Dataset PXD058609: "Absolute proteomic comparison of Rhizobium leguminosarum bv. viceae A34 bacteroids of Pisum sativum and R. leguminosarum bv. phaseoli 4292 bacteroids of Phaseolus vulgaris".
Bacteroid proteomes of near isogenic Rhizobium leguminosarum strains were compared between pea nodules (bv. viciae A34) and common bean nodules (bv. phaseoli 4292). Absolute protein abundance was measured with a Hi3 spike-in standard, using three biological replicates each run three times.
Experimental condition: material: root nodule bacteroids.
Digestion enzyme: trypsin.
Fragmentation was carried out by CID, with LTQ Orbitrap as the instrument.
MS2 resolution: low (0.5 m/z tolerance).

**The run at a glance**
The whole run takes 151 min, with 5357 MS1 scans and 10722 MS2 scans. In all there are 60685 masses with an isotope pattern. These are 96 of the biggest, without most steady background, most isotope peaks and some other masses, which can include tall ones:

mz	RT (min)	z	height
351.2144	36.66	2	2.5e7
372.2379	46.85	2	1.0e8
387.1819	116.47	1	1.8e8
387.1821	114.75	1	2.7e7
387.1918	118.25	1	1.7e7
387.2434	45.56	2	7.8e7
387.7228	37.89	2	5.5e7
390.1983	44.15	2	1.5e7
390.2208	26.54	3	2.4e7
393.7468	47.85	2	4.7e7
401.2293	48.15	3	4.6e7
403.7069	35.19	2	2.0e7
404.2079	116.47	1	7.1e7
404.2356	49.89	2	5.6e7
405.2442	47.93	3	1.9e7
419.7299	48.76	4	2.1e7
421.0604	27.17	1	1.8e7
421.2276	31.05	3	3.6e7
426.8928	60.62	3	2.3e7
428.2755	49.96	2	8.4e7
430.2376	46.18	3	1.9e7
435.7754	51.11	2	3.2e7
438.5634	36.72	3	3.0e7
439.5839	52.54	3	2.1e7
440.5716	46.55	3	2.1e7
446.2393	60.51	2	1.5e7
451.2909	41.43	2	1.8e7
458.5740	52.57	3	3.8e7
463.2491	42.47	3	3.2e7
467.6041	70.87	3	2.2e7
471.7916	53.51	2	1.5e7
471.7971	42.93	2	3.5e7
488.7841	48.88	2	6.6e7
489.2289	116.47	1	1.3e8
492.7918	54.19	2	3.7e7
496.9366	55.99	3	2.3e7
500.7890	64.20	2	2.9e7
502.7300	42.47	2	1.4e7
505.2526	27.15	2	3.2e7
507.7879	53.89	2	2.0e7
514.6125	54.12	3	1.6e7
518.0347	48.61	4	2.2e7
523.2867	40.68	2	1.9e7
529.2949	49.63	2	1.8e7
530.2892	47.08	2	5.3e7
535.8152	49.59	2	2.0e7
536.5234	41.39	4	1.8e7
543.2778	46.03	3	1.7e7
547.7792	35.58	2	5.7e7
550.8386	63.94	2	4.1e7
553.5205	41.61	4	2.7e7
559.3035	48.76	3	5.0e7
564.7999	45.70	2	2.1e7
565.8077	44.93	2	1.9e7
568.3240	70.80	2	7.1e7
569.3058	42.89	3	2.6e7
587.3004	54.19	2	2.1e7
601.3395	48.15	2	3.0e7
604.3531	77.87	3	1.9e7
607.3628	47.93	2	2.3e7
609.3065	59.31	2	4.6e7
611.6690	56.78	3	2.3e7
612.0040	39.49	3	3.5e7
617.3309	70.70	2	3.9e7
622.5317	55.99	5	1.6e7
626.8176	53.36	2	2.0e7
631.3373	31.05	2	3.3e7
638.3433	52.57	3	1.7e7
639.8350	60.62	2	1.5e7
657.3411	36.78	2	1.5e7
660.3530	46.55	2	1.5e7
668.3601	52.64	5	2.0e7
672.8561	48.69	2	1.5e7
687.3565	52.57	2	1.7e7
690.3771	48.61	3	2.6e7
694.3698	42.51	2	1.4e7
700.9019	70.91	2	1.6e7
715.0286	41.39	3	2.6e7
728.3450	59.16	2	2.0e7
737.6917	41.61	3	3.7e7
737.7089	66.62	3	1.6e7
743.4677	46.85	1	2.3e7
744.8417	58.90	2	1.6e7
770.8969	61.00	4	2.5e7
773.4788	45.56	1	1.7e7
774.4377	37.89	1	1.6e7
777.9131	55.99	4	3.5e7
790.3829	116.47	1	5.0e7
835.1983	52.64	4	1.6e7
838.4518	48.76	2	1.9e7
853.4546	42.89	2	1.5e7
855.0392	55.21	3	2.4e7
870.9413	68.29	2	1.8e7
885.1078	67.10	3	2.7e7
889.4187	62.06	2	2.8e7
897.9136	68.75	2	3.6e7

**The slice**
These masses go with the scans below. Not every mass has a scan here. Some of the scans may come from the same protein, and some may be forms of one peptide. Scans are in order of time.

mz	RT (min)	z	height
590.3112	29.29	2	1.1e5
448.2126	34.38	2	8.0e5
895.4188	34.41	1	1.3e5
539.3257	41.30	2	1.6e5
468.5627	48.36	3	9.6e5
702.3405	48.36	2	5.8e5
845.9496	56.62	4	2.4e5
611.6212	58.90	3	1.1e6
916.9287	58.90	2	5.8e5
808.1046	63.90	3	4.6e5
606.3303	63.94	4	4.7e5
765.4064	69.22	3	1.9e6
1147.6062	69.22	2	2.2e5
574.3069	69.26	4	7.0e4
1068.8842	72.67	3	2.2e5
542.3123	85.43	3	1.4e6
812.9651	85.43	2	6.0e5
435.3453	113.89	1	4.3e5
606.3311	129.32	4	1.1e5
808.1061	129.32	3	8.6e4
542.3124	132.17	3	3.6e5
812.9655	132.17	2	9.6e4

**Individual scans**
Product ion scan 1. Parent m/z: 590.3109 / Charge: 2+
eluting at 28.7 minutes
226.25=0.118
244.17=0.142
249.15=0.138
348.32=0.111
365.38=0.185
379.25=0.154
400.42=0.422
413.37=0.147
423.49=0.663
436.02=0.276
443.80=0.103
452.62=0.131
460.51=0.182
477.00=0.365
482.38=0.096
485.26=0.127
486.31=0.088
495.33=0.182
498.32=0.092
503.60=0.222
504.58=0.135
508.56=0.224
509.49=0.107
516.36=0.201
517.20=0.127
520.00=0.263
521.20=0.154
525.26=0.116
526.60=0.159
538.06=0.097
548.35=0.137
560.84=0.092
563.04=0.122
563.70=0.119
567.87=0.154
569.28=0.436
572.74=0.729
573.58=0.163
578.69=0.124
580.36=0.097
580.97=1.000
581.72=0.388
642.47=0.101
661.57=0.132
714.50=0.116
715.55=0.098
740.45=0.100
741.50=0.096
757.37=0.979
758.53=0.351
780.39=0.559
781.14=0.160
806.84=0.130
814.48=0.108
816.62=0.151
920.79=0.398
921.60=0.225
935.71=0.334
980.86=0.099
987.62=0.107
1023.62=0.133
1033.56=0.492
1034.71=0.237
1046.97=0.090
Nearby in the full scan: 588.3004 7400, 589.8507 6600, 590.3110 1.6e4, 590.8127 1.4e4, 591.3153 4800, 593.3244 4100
Top candidate: RKDNQDYIK (0.75)
Peak annotations: 400.42 (b3), 423.49 (y3), 580.97 (p-H2O++), 642.47 (b5), 740.45 (b6-NH3), 757.37 (b6), 758.53 (b6 M+1), 780.39 (y6), 1023.62 (y8), 1033.56 (b8), 1034.71 (b8 M+1)

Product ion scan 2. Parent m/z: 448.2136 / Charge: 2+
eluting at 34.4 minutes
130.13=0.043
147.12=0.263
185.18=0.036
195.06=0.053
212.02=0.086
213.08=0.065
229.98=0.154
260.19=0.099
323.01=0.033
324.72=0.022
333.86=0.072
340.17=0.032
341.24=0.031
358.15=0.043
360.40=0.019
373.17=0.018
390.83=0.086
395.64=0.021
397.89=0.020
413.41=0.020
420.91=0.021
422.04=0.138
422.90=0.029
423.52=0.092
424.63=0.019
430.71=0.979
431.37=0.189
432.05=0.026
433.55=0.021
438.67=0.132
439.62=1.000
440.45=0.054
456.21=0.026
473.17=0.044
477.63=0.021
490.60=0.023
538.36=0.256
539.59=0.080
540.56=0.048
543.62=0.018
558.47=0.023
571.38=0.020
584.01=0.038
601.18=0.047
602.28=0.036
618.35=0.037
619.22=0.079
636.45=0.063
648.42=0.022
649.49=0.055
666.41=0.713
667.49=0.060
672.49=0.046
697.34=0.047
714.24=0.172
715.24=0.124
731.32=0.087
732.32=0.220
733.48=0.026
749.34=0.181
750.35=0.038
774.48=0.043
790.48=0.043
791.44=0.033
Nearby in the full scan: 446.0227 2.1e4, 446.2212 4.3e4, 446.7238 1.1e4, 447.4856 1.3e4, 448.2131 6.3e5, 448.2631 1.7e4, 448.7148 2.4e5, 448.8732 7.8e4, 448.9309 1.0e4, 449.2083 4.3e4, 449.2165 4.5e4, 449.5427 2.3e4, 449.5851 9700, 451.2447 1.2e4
Top candidate: DNQDYIK (0.95)
Peak annotations: 130.13 (y1-NH3), 147.12 (y1), 212.02 (b2-H2O), 229.98 (b2), 260.19 (y2), 340.17 (b3-H2O), 358.15 (b3), 390.83 (y6++), 439.62 (p-H2O++), 456.21 (b4-NH3), 473.17 (b4), 538.36 (y4), 618.35 (b5-H2O), 619.22 (b5-NH3), 648.42 (y5-H2O), 666.41 (y5), 667.49 (y5 M+1), 731.32 (b6-H2O), 732.32 (b6-NH3), 733.48 (b6-NH3 M+1), 749.34 (b6), 750.35 (b6 M+1)

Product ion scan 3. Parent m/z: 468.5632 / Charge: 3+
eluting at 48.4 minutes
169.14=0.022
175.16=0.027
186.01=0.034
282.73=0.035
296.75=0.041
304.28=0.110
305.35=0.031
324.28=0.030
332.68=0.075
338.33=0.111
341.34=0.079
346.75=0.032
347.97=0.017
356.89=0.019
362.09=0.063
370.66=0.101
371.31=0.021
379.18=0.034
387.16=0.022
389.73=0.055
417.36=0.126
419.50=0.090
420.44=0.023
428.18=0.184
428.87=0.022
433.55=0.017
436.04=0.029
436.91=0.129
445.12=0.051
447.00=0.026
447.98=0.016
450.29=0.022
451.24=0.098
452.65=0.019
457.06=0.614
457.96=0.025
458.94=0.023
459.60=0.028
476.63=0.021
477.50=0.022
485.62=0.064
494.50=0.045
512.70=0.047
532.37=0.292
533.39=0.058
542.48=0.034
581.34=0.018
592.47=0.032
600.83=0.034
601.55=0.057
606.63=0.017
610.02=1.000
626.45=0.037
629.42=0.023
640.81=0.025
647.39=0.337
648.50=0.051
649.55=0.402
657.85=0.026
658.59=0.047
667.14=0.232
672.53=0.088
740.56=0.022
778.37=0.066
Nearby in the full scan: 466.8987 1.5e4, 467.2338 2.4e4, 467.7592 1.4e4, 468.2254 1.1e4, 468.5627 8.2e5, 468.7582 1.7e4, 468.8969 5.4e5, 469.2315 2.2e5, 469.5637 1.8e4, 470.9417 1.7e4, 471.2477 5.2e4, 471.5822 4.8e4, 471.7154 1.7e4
Top candidate: ANGRLNMDDLER (0.99)
Peak annotations: 169.14 (b2-NH3), 175.16 (y1), 304.28 (y2), 370.66 (b7-H2O++ or b7-NH3++), 389.73 (y6++), 417.36 (y3), 428.18 (b8-H2O++ or b8-NH3++), 436.91 (b8++), 532.37 (y4), 533.39 (y4 M+1), 610.02 (y10++), 626.45 (b6), 647.39 (y5), 648.50 (y5 M+1), 667.14 (y11++), 778.37 (y6)

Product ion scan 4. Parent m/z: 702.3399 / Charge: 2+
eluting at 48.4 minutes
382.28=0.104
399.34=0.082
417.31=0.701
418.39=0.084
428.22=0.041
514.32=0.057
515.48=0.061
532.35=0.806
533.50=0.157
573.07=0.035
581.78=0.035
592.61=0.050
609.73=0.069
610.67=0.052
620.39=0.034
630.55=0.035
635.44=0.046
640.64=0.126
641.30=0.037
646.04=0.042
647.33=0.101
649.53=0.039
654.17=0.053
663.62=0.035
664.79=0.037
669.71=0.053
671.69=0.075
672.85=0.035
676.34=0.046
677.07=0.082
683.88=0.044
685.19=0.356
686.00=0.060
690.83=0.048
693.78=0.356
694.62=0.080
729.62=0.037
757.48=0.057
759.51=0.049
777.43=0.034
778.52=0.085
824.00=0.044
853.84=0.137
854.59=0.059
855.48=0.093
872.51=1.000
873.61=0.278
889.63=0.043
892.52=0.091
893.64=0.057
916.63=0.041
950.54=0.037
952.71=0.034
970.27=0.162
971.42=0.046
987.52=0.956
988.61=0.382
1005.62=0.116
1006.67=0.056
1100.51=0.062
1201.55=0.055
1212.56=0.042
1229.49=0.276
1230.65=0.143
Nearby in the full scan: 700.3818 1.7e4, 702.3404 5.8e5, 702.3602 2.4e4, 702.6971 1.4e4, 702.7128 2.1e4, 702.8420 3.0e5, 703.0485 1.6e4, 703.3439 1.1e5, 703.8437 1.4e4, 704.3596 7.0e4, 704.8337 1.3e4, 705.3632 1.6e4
The same neutral mass as scan 3, at another charge and at about the same time. The peaks in common include that scan's y3, y4, y5 and y6.
Top candidate: ANGRLNMDDLER (0.99)
Peak annotations: 382.28 (b4-NH3), 399.34 (b4), 417.31 (y3), 418.39 (y3 M+1), 514.32 (y4-H2O), 532.35 (y4), 533.50 (y4 M+1), 647.33 (y5), 693.78 (p-H2O++), 757.48 (b7), 778.52 (y6), 855.48 (b8-NH3), 872.51 (b8), 873.61 (b8 M+1), 892.52 (y7), 893.64 (y7 M+1), 987.52 (b9), 988.61 (b9 M+1), 1005.62 (y8), 1006.67 (y8 M+1), 1100.51 (b10), 1212.56 (b11-NH3)

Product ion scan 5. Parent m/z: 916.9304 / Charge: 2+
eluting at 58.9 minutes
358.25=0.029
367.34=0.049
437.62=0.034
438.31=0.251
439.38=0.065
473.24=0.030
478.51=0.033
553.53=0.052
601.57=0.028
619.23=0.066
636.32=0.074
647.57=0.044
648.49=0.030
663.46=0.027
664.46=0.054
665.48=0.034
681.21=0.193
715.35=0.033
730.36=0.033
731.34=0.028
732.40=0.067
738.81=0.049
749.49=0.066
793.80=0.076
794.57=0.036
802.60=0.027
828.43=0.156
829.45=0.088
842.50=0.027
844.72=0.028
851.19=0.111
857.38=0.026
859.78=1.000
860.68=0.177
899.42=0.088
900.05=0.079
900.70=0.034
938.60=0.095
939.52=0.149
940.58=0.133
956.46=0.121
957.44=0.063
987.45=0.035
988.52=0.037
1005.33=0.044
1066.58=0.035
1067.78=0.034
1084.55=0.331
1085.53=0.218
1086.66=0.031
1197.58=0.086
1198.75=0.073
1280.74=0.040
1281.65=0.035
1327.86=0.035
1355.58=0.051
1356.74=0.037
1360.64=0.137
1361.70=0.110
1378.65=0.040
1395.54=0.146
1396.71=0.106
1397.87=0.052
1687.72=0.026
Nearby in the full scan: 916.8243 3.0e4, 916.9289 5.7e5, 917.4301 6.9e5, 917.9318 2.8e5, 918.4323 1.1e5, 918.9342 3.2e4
Relative to scan 2, the neutral mass is about 937.43 Da heavier. The peaks in common include scan 2's b3, b4 and b6. Moved by the same mass, divided by the ion's charge: that scan's y1 to 1084.55 (y9 here), y2 to 1197.58 (y10 here), y6++ to 859.78 (y14++ here).
Top candidate: DNQDYIKQFQDAGYK (0.99)
Peak annotations: 358.25 (b3), 367.34 (y3), 438.31 (y4), 439.38 (y4 M+1), 473.24 (b4), 619.23 (b5-NH3), 636.32 (b5), 663.46 (y6-H2O), 681.21 (y6), 732.40 (b6-NH3), 749.49 (b6), 802.60 (y13++), 828.43 (y7), 829.45 (y7 M+1), 859.78 (y14++), 939.52 (y8-NH3), 956.46 (y8), 957.44 (y8 M+1), 987.45 (b8-H2O), 988.52 (b8-NH3), 1005.33 (b8), 1066.58 (y9-H2O), 1084.55 (y9), 1085.53 (y9 M+1), 1197.58 (y10), 1198.75 (y10 M+1), 1280.74 (b10), 1281.65 (b10 M+1), 1360.64 (y11), 1361.70 (y11 M+1), 1378.65 (b11-NH3), 1395.54 (b11), 1396.71 (b11 M+1)

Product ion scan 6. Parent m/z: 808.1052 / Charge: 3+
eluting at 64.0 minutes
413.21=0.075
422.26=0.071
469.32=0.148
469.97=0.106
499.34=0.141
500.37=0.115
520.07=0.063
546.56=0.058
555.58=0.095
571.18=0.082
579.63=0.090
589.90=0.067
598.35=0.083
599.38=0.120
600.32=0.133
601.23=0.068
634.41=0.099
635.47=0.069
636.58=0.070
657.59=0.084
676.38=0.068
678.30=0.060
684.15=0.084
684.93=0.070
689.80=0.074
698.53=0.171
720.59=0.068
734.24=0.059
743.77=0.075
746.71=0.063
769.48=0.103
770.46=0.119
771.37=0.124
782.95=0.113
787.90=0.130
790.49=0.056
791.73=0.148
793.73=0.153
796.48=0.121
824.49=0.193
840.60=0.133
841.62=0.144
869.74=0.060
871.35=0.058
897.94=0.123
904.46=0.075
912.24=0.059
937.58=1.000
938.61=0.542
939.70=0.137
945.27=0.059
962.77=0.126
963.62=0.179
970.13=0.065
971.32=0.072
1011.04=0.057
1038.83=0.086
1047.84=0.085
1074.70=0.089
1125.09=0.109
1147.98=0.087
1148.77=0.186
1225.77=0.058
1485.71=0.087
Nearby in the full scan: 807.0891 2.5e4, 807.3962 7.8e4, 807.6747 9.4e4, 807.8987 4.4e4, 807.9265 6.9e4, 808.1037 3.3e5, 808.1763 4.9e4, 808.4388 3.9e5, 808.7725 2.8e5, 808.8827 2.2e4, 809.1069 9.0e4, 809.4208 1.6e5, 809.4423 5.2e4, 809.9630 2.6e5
Top candidate: KSIGIVATAEVEDATPAAVVSHTR (0.99)
Peak annotations: 413.21 (y3), 469.32 (y9++), 499.34 (b5), 500.37 (y4), 520.07 (y10++), 555.58 (y11++), 598.35 (b6), 599.38 (y5), 600.32 (b12++), 657.59 (b13++), 684.15 (b14-H2O++), 698.53 (y6), 769.48 (y7), 770.46 (b8), 791.73 (y15++), 824.49 (b9-NH3), 840.60 (y8), 841.62 (b9), 937.58 (y9), 938.61 (y9 M+1), 962.77 (y19++), 1038.83 (y21-H2O++ or y10), 1047.84 (y21++), 1147.98 (y23++), 1485.71 (b15)

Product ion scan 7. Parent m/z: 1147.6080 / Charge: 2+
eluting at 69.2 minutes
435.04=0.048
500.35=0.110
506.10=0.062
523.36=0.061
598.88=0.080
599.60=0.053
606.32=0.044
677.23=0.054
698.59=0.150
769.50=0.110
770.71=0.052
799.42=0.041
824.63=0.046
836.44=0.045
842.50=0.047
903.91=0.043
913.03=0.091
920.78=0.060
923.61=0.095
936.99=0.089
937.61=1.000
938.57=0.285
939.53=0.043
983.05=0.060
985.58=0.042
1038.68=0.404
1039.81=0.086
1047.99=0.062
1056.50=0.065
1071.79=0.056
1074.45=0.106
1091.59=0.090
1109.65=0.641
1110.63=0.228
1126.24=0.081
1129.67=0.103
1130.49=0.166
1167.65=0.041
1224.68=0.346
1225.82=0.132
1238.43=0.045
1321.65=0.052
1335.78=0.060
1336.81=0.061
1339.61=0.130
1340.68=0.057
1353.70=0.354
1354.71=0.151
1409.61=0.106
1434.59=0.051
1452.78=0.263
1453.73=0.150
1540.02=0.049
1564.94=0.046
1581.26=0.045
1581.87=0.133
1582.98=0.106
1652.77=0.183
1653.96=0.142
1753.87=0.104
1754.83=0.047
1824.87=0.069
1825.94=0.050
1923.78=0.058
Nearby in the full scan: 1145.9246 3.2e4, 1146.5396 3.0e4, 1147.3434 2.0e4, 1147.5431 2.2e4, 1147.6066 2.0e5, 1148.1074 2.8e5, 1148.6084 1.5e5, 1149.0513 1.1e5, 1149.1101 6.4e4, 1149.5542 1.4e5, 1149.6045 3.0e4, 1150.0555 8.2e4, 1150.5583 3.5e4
Compared with scan 6, this peptide measures about 128.09 Da lighter. Shared peaks include scan 6's y4, y6, y7 and y9.
Top candidate: SIGIVATAEVEDATPAAVVSHTR (0.99)
Peak annotations: 500.35 (y4), 523.36 (b6-H2O), 698.59 (y6), 769.50 (y7), 824.63 (b9-H2O), 842.50 (b9), 913.03 (y18++), 923.61 (b10-H2O), 937.61 (y9), 938.57 (y9 M+1), 1038.68 (y10), 1039.81 (y10 M+1), 1091.59 (y11-H2O), 1109.65 (y11), 1110.63 (y11 M+1), 1167.65 (b12-H2O), 1224.68 (y12), 1225.82 (y12 M+1), 1335.78 (y13-H2O), 1336.81 (y13-NH3), 1339.61 (b14-H2O), 1340.68 (b14-H2O M+1), 1353.70 (y13), 1354.71 (y13 M+1), 1452.78 (y14), 1453.73 (y14 M+1), 1564.94 (y15-NH3), 1581.87 (y15), 1582.98 (y15 M+1), 1652.77 (y16), 1653.96 (y16 M+1), 1753.87 (y17), 1754.83 (y17 M+1), 1824.87 (y18), 1825.94 (y18 M+1)

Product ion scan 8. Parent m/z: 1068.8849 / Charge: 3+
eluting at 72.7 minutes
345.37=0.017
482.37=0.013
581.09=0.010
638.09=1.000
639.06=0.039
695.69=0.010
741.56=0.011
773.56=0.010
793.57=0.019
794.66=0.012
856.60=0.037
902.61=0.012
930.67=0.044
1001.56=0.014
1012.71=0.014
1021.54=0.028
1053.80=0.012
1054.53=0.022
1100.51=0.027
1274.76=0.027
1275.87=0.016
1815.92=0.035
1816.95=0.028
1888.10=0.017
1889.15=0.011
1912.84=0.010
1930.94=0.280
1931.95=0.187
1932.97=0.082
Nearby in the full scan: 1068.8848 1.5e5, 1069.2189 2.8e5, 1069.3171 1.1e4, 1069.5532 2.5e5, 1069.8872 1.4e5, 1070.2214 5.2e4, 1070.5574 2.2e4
Top candidate: TAVNAIGVYADRTPASLDDPRVETFAEAVR (0.30) / TAVNALGVYADRTPASLDDPRVETFAEAVR (0.30)
Peak annotations, taking the likeliest candidate: 638.09 (y11++), 1021.54 (y9), 1274.76 (y11), 1275.87 (y11 M+1), 1815.92 (b18), 1816.95 (b18 M+1), 1930.94 (b19), 1931.95 (b19 M+1)

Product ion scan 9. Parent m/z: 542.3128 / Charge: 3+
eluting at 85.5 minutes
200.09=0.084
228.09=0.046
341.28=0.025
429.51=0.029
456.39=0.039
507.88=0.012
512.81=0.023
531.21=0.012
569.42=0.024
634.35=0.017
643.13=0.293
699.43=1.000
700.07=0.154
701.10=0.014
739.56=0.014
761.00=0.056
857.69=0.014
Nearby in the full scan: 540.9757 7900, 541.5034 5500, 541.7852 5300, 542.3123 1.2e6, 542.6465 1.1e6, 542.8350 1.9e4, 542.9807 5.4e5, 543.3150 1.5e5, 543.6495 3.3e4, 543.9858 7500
Top candidate: NIIFLLGDGLSVAHR (0.90)
Peak annotations: 200.09 (a2), 228.09 (b2), 341.28 (b3), 456.39 (y9++), 512.81 (y10++), 643.13 (y12++), 699.43 (y13++), 739.56 (y7)

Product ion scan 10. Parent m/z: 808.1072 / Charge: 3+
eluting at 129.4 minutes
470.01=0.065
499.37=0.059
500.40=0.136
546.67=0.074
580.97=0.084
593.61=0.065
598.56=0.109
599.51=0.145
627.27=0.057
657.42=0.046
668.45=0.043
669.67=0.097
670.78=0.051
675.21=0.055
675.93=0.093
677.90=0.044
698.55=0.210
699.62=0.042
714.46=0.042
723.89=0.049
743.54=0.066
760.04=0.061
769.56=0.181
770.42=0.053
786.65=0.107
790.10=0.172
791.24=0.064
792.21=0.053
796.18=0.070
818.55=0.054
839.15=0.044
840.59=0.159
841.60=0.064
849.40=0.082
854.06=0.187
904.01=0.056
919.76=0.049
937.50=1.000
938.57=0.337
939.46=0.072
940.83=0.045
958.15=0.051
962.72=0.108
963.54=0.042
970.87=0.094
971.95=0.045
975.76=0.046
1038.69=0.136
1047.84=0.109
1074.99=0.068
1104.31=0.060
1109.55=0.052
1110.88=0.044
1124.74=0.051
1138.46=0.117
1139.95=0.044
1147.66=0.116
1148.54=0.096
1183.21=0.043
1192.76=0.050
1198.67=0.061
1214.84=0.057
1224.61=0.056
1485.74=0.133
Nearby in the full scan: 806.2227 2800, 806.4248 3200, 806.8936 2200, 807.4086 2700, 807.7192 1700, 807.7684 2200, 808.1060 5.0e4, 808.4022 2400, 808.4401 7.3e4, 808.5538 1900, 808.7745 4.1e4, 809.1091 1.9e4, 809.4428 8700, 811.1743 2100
The same precursor as scan 6, but 65 min later. The peaks in common include scan 6's y4, y5, y6, y7, y8, y9, y21++ and y23++.
Top candidate: KSIGIVATAEVEDATPAAVVSHTR (0.99)
Peak annotations: 499.37 (b5), 500.40 (y4), 598.56 (b6), 599.51 (y5), 657.42 (b13++), 669.67 (b7), 670.78 (b7 M+1), 698.55 (y6), 699.62 (y6 M+1), 743.54 (b15++), 769.56 (y7), 770.42 (y7 M+1), 840.59 (y8), 854.06 (b18-H2O++), 937.50 (y9), 938.57 (y9 M+1), 1038.69 (y10), 1047.84 (y21++), 1104.31 (y22++), 1124.74 (b23++), 1147.66 (y23++), 1198.67 (b12)

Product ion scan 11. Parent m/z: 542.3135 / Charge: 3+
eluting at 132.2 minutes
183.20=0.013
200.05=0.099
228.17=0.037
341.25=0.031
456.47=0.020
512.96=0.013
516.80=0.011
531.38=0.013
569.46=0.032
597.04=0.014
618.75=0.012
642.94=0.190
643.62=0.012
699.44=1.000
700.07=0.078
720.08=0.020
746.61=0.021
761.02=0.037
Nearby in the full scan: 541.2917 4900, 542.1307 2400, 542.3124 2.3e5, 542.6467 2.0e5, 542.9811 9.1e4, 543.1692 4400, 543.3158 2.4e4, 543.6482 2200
Same precursor as scan 9, but 47 min later. Shared peaks include that scan's b2, b3, y9++, y12++ and y13++.
Top candidate: NIIFLLGDGLSVAHR (0.90)
Peak annotations: 200.05 (a2), 228.17 (b2), 341.25 (b3), 456.47 (y9++), 642.94 (y12++), 699.44 (y13++)

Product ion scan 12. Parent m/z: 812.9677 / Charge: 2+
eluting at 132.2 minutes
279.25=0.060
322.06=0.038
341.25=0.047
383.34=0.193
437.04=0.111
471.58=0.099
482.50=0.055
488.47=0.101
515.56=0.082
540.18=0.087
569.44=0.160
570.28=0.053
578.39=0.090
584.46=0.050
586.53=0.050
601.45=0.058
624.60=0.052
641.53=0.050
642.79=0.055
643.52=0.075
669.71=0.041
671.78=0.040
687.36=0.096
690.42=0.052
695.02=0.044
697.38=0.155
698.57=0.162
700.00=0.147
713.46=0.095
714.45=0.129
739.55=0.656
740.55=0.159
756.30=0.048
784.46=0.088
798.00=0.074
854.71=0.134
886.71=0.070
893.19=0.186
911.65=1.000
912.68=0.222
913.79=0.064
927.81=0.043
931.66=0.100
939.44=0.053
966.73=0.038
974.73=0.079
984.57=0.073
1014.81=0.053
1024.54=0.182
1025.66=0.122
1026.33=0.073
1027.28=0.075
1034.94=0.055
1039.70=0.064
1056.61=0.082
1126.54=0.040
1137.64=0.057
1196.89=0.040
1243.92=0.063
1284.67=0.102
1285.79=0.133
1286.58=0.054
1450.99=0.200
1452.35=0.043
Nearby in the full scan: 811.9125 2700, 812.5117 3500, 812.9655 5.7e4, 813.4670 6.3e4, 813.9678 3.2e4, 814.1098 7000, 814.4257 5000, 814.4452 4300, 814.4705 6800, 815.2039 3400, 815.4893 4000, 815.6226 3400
Top candidate: NIIFLLGDGLSVAHR (0.99)
Peak annotations: 341.25 (b3), 383.34 (y3), 482.50 (y4), 488.47 (b4), 569.44 (y5), 570.28 (y5 M+1), 584.46 (b5-NH3), 601.45 (b5), 697.38 (b6-NH3), 714.45 (b6), 739.55 (y7), 740.55 (y7 M+1), 756.30 (y14++), 854.71 (y8), 886.71 (b8), 911.65 (y9), 912.68 (y9 M+1), 1024.54 (y10), 1025.66 (y10 M+1), 1039.70 (b10-NH3), 1056.61 (b10), 1137.64 (y11), 1284.67 (y12), 1285.79 (a13), 1450.99 (b14)

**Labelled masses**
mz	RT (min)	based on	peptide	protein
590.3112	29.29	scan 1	RKDNQDYIK (uncertain)	Alkaline phosphatase (A0A7M3E1X0), if the peptide is right
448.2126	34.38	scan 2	DNQDYIK	Alkaline phosphatase (A0A7M3E1X0)
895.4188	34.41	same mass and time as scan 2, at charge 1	DNQDYIK	Alkaline phosphatase (A0A7M3E1X0)
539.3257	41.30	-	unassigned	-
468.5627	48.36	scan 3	ANGRLNMDDLER	Alkaline phosphatase (A0A7M3E1X0)
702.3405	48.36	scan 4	ANGRLNMDDLER	Alkaline phosphatase (A0A7M3E1X0)
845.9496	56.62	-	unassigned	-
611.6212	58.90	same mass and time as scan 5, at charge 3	DNQDYIKQFQDAGYK	Alkaline phosphatase (A0A7M3E1X0)
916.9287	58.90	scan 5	DNQDYIKQFQDAGYK	Alkaline phosphatase (A0A7M3E1X0)
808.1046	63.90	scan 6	KSIGIVATAEVEDATPAAVVSHTR	Alkaline phosphatase (A0A7M3E1X0)
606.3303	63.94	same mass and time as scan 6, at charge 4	KSIGIVATAEVEDATPAAVVSHTR	Alkaline phosphatase (A0A7M3E1X0)
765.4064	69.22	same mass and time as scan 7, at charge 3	SIGIVATAEVEDATPAAVVSHTR	Alkaline phosphatase (A0A7M3E1X0)
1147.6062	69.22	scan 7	SIGIVATAEVEDATPAAVVSHTR	Alkaline phosphatase (A0A7M3E1X0)
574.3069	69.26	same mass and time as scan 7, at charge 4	SIGIVATAEVEDATPAAVVSHTR	Alkaline phosphatase (A0A7M3E1X0)
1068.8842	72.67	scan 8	TAVNAIGVYADRTPASLDDPRVETFAEAVR (only a guess)	Alkaline phosphatase (A0A7M3E1X0), if the peptide is right
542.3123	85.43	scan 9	NIIFLLGDGLSVAHR	Alkaline phosphatase (A0A7M3E1X0)
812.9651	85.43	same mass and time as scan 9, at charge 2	NIIFLLGDGLSVAHR	Alkaline phosphatase (A0A7M3E1X0)
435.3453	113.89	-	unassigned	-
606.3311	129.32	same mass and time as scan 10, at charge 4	KSIGIVATAEVEDATPAAVVSHTR	Alkaline phosphatase (A0A7M3E1X0)
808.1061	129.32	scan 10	KSIGIVATAEVEDATPAAVVSHTR	Alkaline phosphatase (A0A7M3E1X0)
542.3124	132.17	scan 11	NIIFLLGDGLSVAHR	Alkaline phosphatase (A0A7M3E1X0)
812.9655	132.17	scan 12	NIIFLLGDGLSVAHR	Alkaline phosphatase (A0A7M3E1X0)

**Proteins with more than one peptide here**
- Scans 2, 3, 4, 5, 6, 7, 9, 10, 11 and 12: 6 peptides of Alkaline phosphatase (ELH90_26635, A0A7M3E1X0). These scans cover residues 128-142, 157-168, 231-254 and 294-308 of its 584 residues. Scans 1 and 8 may belong here too.